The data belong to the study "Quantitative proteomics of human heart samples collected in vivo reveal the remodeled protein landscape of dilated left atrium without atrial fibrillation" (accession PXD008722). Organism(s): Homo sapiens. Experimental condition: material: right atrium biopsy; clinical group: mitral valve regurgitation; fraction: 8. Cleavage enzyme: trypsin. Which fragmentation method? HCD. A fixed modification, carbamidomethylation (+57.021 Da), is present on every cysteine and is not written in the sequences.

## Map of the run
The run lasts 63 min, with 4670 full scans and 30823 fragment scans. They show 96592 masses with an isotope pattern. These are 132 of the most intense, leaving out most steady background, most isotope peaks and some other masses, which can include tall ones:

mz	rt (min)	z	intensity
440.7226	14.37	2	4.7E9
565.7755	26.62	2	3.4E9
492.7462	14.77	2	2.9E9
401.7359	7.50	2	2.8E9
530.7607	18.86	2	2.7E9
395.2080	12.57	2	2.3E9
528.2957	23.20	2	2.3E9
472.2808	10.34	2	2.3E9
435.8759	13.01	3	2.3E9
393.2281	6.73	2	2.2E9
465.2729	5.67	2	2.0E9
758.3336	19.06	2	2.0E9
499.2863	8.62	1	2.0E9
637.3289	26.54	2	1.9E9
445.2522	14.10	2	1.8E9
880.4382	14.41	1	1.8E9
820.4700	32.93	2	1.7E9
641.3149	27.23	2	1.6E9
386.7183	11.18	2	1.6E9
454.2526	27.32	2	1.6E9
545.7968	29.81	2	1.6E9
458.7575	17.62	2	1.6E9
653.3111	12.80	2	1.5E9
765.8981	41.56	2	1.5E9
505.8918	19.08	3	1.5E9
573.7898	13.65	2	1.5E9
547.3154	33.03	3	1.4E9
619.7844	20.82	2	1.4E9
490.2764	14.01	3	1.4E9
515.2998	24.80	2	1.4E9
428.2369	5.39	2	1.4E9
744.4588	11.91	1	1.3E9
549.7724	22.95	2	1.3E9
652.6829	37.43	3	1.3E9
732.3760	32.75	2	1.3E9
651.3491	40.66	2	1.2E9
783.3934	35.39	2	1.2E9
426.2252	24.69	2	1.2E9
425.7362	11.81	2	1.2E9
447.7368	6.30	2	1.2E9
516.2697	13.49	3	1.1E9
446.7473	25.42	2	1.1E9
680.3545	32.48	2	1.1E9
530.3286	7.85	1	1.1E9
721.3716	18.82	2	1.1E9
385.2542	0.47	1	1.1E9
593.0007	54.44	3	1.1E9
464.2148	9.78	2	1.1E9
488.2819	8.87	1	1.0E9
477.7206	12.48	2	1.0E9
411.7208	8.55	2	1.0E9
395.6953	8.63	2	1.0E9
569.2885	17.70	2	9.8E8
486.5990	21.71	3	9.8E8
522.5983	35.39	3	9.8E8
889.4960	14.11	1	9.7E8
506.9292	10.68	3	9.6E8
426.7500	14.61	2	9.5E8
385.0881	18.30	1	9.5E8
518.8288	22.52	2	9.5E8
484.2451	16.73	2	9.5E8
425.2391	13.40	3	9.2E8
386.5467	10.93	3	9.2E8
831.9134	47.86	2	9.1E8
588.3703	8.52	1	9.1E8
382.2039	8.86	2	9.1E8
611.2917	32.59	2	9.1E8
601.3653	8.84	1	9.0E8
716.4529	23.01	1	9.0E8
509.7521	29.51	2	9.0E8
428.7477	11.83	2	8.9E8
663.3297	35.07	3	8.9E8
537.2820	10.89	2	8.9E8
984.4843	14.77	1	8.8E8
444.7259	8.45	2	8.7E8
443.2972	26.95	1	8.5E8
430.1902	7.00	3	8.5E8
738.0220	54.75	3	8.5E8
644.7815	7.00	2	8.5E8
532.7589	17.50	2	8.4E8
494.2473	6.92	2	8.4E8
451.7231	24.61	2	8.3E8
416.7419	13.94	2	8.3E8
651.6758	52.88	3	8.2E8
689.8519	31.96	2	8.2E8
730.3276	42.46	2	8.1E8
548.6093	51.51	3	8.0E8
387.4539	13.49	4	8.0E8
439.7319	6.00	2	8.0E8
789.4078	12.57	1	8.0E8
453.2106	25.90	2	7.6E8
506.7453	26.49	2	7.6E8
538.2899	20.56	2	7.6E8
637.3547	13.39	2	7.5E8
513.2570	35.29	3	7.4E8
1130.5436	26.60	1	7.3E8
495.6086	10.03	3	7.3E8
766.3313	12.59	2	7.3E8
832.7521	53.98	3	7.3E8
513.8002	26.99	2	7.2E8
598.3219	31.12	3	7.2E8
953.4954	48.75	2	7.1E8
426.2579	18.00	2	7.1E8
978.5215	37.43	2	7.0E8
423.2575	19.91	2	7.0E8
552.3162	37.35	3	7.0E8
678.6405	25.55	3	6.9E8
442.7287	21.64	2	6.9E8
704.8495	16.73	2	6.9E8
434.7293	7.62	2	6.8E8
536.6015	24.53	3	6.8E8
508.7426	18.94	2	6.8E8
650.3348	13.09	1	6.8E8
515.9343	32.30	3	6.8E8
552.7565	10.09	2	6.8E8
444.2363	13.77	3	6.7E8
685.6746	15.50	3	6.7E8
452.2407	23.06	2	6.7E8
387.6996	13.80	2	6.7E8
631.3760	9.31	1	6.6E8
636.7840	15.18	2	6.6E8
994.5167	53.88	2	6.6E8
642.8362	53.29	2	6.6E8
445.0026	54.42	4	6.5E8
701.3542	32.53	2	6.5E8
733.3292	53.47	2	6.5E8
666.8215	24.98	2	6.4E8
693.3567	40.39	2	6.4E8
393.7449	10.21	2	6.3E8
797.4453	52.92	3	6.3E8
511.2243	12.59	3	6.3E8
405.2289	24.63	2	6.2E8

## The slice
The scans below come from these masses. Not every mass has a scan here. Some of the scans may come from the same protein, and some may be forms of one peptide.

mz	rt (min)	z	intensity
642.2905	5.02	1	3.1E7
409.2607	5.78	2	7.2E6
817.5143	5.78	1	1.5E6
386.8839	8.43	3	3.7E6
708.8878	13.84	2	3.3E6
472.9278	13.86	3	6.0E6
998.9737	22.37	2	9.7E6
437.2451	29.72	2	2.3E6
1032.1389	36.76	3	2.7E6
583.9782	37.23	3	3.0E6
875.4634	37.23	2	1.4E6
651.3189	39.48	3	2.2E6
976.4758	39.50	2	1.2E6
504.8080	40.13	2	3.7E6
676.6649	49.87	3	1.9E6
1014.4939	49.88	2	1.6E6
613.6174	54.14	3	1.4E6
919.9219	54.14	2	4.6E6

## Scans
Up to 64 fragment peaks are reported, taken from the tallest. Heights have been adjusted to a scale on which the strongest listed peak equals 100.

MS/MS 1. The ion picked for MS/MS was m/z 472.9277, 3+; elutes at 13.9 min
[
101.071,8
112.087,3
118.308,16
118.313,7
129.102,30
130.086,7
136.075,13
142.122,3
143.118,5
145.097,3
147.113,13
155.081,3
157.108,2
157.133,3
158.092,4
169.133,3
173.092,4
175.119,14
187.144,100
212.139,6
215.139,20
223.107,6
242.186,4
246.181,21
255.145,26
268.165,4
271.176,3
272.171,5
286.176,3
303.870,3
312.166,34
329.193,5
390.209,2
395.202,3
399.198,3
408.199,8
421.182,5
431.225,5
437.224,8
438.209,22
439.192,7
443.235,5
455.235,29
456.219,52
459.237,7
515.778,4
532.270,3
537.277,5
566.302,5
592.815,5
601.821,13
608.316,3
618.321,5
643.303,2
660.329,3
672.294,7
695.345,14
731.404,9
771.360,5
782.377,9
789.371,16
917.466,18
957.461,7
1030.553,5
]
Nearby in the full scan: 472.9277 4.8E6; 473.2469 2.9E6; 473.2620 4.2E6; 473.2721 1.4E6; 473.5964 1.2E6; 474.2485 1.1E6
Annotation:
y(1) +K	147.113
y(2) +V	246.181
y(5) +NGD	532.270
y(6) +Q	660.329
y(7) +E	789.371
y(8) +K	917.466
y(8)^2	459.237
y(9) +I	1030.553
y(9)^2	515.778
y(10)^2 +T	566.302
y(11)^2 +A	601.821
b(2) +TL	215.139
b(3) +A	286.176
y(1)-18	129.102
y(1)-17	130.086
y(6)-17	643.303
y(7)-18	771.360
y(11)-18^2	592.815
b(3)-18	268.165
a(2)	187.144
imm(Q)	101.071
Peptide call: TLATIKEQNGDVK
Confidence in the match: very high
Source protein: 26S proteasome non-ATPase regulatory subunit 12 (PSMD12, O00232)

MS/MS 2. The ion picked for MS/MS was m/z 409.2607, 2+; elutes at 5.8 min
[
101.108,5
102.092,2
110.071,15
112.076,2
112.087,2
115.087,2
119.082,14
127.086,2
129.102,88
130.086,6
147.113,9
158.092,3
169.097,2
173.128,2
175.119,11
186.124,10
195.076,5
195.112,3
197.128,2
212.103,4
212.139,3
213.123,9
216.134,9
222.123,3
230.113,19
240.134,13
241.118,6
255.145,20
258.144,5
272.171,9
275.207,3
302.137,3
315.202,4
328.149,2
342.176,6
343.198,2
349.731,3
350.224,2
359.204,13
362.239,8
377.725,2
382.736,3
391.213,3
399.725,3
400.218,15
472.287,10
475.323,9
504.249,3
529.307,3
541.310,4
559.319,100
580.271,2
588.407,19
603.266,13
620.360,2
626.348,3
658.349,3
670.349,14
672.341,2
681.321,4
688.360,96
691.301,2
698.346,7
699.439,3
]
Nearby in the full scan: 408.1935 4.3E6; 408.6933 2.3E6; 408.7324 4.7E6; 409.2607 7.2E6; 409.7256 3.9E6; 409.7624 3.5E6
Annotation:
y(1) +K	147.113
y(2) +K	275.207
y(3) +S	362.239
y(4) +I	475.323
y(5) +I	588.407
b(2) +TQ	230.113
b(3) +I	343.198
y(1)-18	129.102
y(1)-17	130.086
y(6)-17	699.439
y(6)-18^2	349.731
y(6)-17^2	350.224
b(2)-18	212.103
a(3)	315.202
imm(K)	101.108
Peptide call: TQIISKK
Confidence in the match: high
Source protein: 26S proteasome non-ATPase regulatory subunit 12 (PSMD12, O00232)

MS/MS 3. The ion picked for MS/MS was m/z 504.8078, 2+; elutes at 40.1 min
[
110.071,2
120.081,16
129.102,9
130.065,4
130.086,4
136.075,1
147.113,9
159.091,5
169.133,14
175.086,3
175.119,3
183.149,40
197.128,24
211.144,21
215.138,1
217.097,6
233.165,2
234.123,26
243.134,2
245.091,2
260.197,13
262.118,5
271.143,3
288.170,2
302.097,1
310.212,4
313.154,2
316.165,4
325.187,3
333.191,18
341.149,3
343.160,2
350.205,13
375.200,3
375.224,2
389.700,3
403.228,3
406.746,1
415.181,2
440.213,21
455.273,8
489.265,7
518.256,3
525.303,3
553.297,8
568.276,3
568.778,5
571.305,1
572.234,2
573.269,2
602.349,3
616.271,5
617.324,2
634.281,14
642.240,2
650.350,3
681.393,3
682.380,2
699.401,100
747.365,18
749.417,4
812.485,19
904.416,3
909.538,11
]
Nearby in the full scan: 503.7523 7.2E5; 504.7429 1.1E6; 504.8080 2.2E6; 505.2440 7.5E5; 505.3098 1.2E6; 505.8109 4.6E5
Annotation:
y(1) +K	147.113
y(2) +L	260.197
y(3) +D	375.224
y(4) +N	489.265
y(5) +I	602.349
y(6) +P	699.401
y(6)^2	350.205
y(7) +L	812.485
y(7)^2	406.746
y(8) +P	909.538
y(8)^2	455.273
b(2) +VP	197.128
b(3) +L	310.212
b(7)	749.417
y(1)-18	129.102
y(1)-17	130.086
y(6)-18	681.393
y(6)-17	682.380
a(2)	169.133
internal PL-28	183.149
internal PL	211.144
internal PIN	325.187
internal IND	343.160
internal PIND	440.213
internal PINDL	553.297
internal PLPIND	650.350
Peptide call: VPLPINDLK
Confidence in the match: very high
Source protein: Epsilon-sarcoglycan (SGCE, O43556)

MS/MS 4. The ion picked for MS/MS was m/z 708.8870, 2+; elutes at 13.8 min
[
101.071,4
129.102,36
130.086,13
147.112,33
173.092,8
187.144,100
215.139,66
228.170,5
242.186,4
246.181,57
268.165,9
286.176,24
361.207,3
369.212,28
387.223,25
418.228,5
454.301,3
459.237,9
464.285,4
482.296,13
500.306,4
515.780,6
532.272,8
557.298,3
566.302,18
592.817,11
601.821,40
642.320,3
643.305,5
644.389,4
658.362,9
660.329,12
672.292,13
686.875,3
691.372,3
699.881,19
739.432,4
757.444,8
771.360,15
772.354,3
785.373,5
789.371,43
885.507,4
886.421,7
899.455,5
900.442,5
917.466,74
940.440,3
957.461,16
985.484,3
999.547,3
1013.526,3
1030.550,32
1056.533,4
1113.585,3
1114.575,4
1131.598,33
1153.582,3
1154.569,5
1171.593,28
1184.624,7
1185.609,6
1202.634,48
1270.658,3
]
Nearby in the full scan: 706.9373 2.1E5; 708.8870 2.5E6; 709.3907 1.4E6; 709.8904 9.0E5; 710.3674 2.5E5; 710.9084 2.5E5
Same neutral mass as scan 1, in a different charge state and at about the same time. Shared peaks include that scan's y(6), y(7), y(8), y(8)^2, y(9), y(9)^2, y(10)^2 and y(11)^2.
Annotation:
y(1) +K	147.112
y(2) +V	246.181
y(3) +D	361.207
y(4) +G	418.228
y(5) +N	532.272
y(6) +Q	660.329
y(7) +E	789.371
y(8) +K	917.466
y(8)^2	459.237
y(9) +I	1030.550
y(9)^2	515.780
y(10) +T	1131.598
y(10)^2	566.302
y(11) +A	1202.634
y(11)^2	601.821
y(12)^2 +L	658.362
b(2) +TL	215.139
b(3) +A	286.176
b(4) +T	387.223
b(5) +I	500.306
b(7) +KE	757.444
b(8) +Q	885.507
b(9) +N	999.547
b(11) +GD	1171.593
b(12) +V	1270.658
y(1)-18	129.102
y(1)-17	130.086
y(2)-18	228.170
y(6)-18	642.320
y(6)-17	643.305
y(7)-18	771.360
y(8)-18	899.455
y(8)-17	900.442
y(9)-17	1013.526
y(10)-18	1113.585
y(10)-17	1114.575
y(10)-18^2	557.298
y(11)-18	1184.624
y(11)-17	1185.609
y(11)-18^2	592.817
b(3)-18	268.165
b(4)-18	369.212
b(5)-18	482.296
b(7)-18	739.432
b(11)-18	1153.582
b(11)-17	1154.569
a(2)	187.144
precursor-18^2	699.881
internal AT	173.092
internal IK	242.186
imm(Q)	101.071
Peptide call: TLATIKEQNGDVK
Confidence in the match: very high
Source protein: 26S proteasome non-ATPase regulatory subunit 12 (PSMD12, O00232)

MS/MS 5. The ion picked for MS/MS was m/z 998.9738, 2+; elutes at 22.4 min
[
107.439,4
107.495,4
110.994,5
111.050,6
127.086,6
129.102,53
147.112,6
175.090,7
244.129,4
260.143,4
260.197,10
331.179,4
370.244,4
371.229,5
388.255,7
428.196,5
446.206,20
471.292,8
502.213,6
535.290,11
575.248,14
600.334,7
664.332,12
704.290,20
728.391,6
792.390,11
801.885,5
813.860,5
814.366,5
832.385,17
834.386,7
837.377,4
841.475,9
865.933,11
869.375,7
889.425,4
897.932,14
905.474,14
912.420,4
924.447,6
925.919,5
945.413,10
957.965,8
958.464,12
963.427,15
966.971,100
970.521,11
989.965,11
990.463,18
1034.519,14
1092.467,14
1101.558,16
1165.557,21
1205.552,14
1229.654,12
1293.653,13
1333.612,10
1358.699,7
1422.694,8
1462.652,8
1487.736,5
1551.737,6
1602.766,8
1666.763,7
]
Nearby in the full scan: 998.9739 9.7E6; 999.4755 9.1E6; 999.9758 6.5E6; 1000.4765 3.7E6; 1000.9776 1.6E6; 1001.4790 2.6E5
Annotation:
y(1) +K	147.112
y(2) +L	260.197
y(3) +Q	388.255
y(4) +M[Oxidation]	535.290
y(5) +E	664.332
y(6) +Q	792.390
y(7) +L	905.474
y(8) +E	1034.519
y(9) +M	1165.557
y(10) +K	1293.653
y(11) +E	1422.694
y(12) +E	1551.737
y(13) +D	1666.763
y(14)^2 +K	897.932
b(3) +AMK	331.179
b(4) +D	446.206
b(5) +E	575.248
b(6) +E	704.290
b(7) +K	832.385
b(8) +M	963.427
b(9) +E	1092.467
b(10) +L	1205.552
b(11) +Q	1333.612
b(12) +E	1462.652
b(14)^2 +M[Oxidation]Q	869.375
b(15)^2 +L	925.919
y(1)-18	129.102
y(3)-18	370.244
y(3)-17	371.229
y(4)-64	471.292
y(5)-64	600.334
y(6)-64	728.391
y(7)-64	841.475
y(8)-64	970.521
y(9)-64	1101.558
y(10)-64	1229.654
y(11)-64	1358.699
y(12)-64	1487.736
y(13)-64	1602.766
y(14)-64^2	865.933
y(14)-17^2	889.425
b(4)-18	428.196
b(8)-18	945.413
a(2)	175.090
precursor-64^2	966.971
precursor-18^2	989.965
precursor-17^2	990.463
internal KD	244.129
internal MK	260.143
internal KDEE	502.213
Peptide call: AMKDEEKMELQEM[Oxidation]QLK
Confidence in the match: low
Close rivals: AMKDEEKMEIQEM[Oxidation]QLK (low)
Source protein: Tropomyosin beta chain (TPM2, P07951) (or a close relative)

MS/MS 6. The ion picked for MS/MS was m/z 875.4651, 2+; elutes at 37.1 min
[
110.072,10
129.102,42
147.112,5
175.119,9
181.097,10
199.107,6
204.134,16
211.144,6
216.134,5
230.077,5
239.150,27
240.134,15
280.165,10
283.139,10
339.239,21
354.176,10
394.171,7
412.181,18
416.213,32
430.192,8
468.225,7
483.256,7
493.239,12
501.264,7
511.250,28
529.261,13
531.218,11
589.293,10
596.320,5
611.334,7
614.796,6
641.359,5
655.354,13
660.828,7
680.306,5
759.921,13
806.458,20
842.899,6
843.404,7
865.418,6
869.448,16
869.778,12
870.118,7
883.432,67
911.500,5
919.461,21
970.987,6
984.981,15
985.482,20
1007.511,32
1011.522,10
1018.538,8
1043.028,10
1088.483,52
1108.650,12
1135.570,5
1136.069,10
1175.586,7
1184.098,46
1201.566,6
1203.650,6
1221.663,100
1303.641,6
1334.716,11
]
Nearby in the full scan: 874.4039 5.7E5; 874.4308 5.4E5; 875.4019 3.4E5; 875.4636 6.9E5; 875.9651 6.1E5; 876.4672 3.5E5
Annotation:
y(1) +K	147.112
y(2) +G	204.134
y(4) +PN[Deamidated]	416.213
y(8)	883.432
y(9) +K	1011.522
y(11) +PI	1221.663
y(11)^2	611.334
y(14)^2 +PTV	759.921
b(5)	430.192
b(6) +V	529.261
b(13)	1334.716
y(1)-18	129.102
b(5)-18	412.181
b(6)-18	511.250
a(6)	501.264
internal PIK	339.239
internal PPCI	468.225
internal PPCIPN[Deamidated]	680.306
Peptide call: SGSPTVPIKPPCIPN[Deamidated]GK
Confidence in the match: very high
Source protein: Calcium/calmodulin-dependent protein kinase type II subunit delta (CAMK2D, Q13557)

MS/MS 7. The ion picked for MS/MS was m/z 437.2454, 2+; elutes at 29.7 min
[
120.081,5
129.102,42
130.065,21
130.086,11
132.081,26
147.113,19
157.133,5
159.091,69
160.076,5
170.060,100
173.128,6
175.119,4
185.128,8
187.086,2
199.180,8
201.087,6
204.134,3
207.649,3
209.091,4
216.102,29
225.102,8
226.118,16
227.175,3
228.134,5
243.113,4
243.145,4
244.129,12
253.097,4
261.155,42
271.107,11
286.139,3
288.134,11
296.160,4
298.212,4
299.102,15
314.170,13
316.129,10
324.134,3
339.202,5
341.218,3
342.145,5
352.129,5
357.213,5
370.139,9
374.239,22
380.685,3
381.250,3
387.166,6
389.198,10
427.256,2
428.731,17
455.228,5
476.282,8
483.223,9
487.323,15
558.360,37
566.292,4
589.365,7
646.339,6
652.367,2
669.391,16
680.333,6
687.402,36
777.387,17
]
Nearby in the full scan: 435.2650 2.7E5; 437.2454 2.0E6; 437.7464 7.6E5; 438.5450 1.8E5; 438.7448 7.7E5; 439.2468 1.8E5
Annotation:
y(1) +K	147.113
y(2) +N	261.155
y(3) +L	374.239
y(4) +L	487.323
y(5) +A	558.360
y(6) +E	687.402
b(2) +WE	316.129
b(3) +A	387.166
y(1)-18	129.102
y(1)-17	130.086
y(2)-18	243.145
y(2)-17	244.129
y(3)-17	357.213
y(6)-18	669.391
a(2)	288.134
precursor-17^2	428.731
internal AL-28	157.133
internal AL	185.128
internal LL-28	199.180
internal EA	201.087
internal LL	227.175
internal LN	228.134
internal EAL-18	296.160
internal ALL	298.212
internal EAL	314.170
internal LLN	341.218
internal EALL	427.256
imm(W)	159.091
Peptide call: WEALLNK
Confidence in the match: very high
Source protein: Dystonin (DST, Q03001)

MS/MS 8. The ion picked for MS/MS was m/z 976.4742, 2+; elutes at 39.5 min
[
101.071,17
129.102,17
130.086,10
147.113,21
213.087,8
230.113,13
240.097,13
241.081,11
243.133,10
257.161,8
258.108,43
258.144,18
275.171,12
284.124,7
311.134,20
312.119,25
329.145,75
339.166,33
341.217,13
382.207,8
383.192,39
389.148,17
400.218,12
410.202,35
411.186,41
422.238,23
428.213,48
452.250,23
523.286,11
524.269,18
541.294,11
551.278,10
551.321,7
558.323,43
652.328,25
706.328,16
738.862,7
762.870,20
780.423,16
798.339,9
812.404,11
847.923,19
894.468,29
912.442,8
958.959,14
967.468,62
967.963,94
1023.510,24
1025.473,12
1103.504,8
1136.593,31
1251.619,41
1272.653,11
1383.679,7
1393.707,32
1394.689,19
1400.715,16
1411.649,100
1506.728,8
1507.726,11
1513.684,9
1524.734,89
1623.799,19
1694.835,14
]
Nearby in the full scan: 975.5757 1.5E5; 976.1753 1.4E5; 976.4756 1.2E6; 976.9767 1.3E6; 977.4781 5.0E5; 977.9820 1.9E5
Annotation:
y(1) +K	147.113
y(2) +Q	275.171
y(3) +F	422.238
y(4) +E	551.278
y(5) +T	652.328
y(6) +K	780.423
y(7) +N	894.468
y(8) +E	1023.510
y(9) +L	1136.593
y(10) +D	1251.619
y(11) +C	1411.649
y(11)^2	706.328
y(12) +I	1524.734
y(12)^2	762.870
y(13) +V	1623.799
y(13)^2	812.404
y(14) +A	1694.835
y(14)^2	847.923
y(15)^2 +E	912.442
b(2) +QE	258.108
b(3) +A	329.145
b(4) +V	428.213
b(5) +I	541.294
y(1)-18	129.102
y(1)-17	130.086
y(2)-18	257.161
y(2)-17	258.144
y(12)-18	1506.728
b(2)-18	240.097
b(2)-17	241.081
b(3)-18	311.134
b(3)-17	312.119
b(4)-18	410.202
b(4)-17	411.186
b(5)-18	523.286
b(5)-17	524.269
b(7)-18	798.339
b(13)-17	1513.684
a(1)	101.071
a(2)	230.113
a(4)	400.218
precursor-18^2	967.468
precursor-17^2	967.963
internal LE	243.133
internal ICD	389.148
y(12)-18 isotope	1507.726
Peptide call: QEAVICDLENKTEFQK
Confidence in the match: very high
Source protein: Unconventional myosin-XVIIIb (MYO18B, Q8IUG5)

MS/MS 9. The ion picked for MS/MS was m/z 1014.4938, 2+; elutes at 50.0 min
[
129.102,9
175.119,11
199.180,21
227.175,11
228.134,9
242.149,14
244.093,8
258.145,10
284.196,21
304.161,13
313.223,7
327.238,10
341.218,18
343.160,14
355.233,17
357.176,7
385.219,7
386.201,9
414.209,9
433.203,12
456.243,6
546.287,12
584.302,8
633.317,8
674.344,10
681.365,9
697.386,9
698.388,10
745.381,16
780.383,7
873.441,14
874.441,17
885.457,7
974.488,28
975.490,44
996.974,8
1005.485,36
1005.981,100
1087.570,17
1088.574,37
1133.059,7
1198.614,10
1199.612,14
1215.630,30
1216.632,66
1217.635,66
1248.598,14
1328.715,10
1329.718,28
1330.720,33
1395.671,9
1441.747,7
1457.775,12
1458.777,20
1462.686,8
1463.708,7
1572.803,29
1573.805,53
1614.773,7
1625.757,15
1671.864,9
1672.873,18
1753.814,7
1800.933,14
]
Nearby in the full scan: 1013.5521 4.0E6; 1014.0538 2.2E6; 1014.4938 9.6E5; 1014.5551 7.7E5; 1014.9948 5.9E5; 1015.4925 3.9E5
Annotation:
y(5)	633.317
y(6) +F	780.383
y(14)	1614.773
b(3) +QRE	414.209
b(6) +PGL	681.365
b(8) +GF	885.457
b(11) +SFE	1248.598
b(12) +F	1395.671
b(14) +TE	1625.757
b(15) +Q	1753.814
y(1)-18	129.102
y(2)-17	258.145
y(3)-18	385.219
y(3)-17	386.201
precursor-18^2	1005.485
precursor-17^2	1005.981
internal GLG	228.134
Peptide call: QREPGLGFSFEFTEQQK
Confidence in the match: high
Source protein: Medium-chain specific acyl-CoA dehydrogenase, mitochondrial (ACADM, P11310)
Another precursor seems to contribute: IIGAVDQIQLTQAQLEER, 2+, precursor 1013.05. Ions: y(1) 175.119, b(2) 227.175, b(3) 284.196, y(2) 304.161, b(4) 355.233, y(3) 433.203, y(4) 546.287, y(5) 674.344, b(7) 697.386, y(6) 745.381, y(7) 873.441, y(8) 974.488, y(9) 1087.570, y(10) 1215.630, y(11) 1328.715

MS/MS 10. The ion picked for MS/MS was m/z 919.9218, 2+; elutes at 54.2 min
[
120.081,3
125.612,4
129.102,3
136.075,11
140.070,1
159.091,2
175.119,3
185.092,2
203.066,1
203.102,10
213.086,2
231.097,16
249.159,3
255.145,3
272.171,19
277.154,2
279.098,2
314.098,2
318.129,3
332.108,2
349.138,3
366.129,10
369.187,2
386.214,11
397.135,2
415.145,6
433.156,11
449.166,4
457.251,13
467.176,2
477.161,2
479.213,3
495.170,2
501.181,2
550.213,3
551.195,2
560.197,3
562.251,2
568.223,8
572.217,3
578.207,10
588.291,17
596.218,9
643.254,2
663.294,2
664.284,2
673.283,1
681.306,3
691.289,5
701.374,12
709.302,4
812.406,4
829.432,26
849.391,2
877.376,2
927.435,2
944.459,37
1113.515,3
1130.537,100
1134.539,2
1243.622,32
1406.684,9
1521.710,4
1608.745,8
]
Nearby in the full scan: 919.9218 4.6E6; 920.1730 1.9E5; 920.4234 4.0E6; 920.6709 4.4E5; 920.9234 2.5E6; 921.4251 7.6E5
Annotation:
y(1) +R	175.119
y(2) +P	272.171
y(3) +N	386.214
y(4) +A	457.251
y(5) +M	588.291
y(6) +L	701.374
y(7) +Q	829.432
y(8) +D	944.459
y(9) +W	1130.537
y(10) +I	1243.622
y(11) +Y	1406.684
y(12) +D	1521.710
y(13) +S	1608.745
b(2) +TE	231.097
b(3) +S	318.129
b(4) +D	433.156
b(5) +Y	596.218
b(6) +I	709.302
y(2)-17	255.145
y(3)-17	369.187
y(7)-17	812.406
y(8)-17	927.435
y(9)-17	1113.515
b(2)-18	213.086
b(4)-18	415.145
b(5)-18	578.207
b(6)-18	691.289
b(7)-18	877.376
a(2)	203.102
a(5)	568.223
a(6)	681.306
internal SD	203.066
internal YI-28	249.159
internal YI	277.154
internal DY	279.098
internal ESD-18	314.098
internal ESD	332.108
internal SDY	366.129
internal SDYI	479.213
internal ESDY	495.170
imm(Y)	136.075
imm(W)	159.091
Peptide call: TESDYIWDQLMANPR
Confidence in the match: very high
Source protein: FH1/FH2 domain-containing protein 3 (FHOD3, Q2V2M9)

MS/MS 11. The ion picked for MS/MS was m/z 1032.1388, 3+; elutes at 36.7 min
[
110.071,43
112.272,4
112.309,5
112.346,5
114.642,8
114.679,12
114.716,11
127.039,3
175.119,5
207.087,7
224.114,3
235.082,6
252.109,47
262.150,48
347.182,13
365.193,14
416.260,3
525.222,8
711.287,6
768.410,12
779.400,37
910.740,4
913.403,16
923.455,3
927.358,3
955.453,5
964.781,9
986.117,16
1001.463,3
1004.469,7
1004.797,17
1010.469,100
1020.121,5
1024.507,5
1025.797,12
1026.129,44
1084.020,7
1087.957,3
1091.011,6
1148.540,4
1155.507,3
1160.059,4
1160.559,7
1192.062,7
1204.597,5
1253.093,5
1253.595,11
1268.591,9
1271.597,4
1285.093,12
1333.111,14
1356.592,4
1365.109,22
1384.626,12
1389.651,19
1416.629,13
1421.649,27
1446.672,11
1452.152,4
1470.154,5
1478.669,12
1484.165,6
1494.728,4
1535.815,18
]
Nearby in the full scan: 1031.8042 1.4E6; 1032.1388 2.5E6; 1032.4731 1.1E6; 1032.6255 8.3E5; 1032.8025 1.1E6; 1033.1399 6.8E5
Annotation:
y(1) +R	175.119
y(2) +S	262.150
y(9)	1155.507
y(10) +I	1268.591
y(15)^2	955.453
y(17)^2 +KE	1084.020
y(18)^2 +E	1148.540
y(19)^2 +S	1192.062
y(21)^2 +GE	1285.093
y(22)^2 +C	1365.109
y(23)^2 +L	1421.649
y(24)^2 +N	1478.669
y(24)^3	986.117
b(2) +HN	252.109
b(3) +L	365.193
b(4) +C	525.222
b(6) +GE	711.287
b(8) +SE	927.358
b(15)^2	913.403
b(18)^2 +ILE	1091.011
b(23)^2	1416.629
y(10)-64	1204.597
y(15)-64^2	923.455
y(19)-64^2	1160.059
y(21)-64^2	1253.093
y(22)-64^2	1333.111
y(22)-17^2	1356.592
y(23)-64^2	1389.651
y(24)-64^2	1446.672
y(24)-17^2	1470.154
b(2)-17	235.082
b(3)-18	347.182
a(2)	224.114
precursor-64^3	1010.469
precursor-18^3	1025.797
precursor-17^3	1026.129
imm(H)	110.071
y(19)-64^2 isotope	1160.559
y(21)-64^2 isotope	1253.595
Peptide call: HNLCGESEKEQIREDILENQFM[Oxidation]DSR as its M+1 isotope
Confidence in the match: very high
Source protein: Glutathione S-transferase Mu 2 (GSTM2, P28161)

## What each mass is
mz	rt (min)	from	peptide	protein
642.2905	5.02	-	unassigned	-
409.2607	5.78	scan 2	TQIISKK	PSMD12
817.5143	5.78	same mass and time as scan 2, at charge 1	TQIISKK	PSMD12
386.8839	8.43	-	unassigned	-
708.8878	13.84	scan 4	TLATIKEQNGDVK	PSMD12
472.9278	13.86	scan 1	TLATIKEQNGDVK	PSMD12
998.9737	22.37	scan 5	AMKDEEKMELQEM[Oxidation]QLK (I or L uncertain)	TPM2 (or a close relative)
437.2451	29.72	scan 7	WEALLNK	DST
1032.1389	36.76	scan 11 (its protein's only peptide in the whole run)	HNLCGESEKEQIREDILENQFM[Oxidation]DSR as its M+1 isotope	GSTM2 (rests on one peptide)
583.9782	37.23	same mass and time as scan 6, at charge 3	SGSPTVPIKPPCIPN[Deamidated]GK	CAMK2D
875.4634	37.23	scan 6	SGSPTVPIKPPCIPN[Deamidated]GK	CAMK2D
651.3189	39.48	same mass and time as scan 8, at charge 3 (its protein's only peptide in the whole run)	QEAVICDLENKTEFQK	MYO18B (rests on one peptide)
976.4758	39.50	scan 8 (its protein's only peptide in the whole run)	QEAVICDLENKTEFQK	MYO18B (rests on one peptide)
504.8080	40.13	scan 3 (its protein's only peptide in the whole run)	VPLPINDLK	SGCE (rests on one peptide)
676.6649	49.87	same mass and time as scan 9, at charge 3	QREPGLGFSFEFTEQQK	ACADM
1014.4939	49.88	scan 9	QREPGLGFSFEFTEQQK	ACADM
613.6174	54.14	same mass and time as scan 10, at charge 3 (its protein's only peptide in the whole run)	TESDYIWDQLMANPR	FHOD3 (rests on one peptide)
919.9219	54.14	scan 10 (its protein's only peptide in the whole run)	TESDYIWDQLMANPR	FHOD3 (rests on one peptide)

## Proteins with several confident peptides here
- Scans 1, 2 and 4: 2 peptides of 26S proteasome non-ATPase regulatory subunit 12 (PSMD12, O00232). These scans cover residues 148-160 and 202-208 of its 456 residues.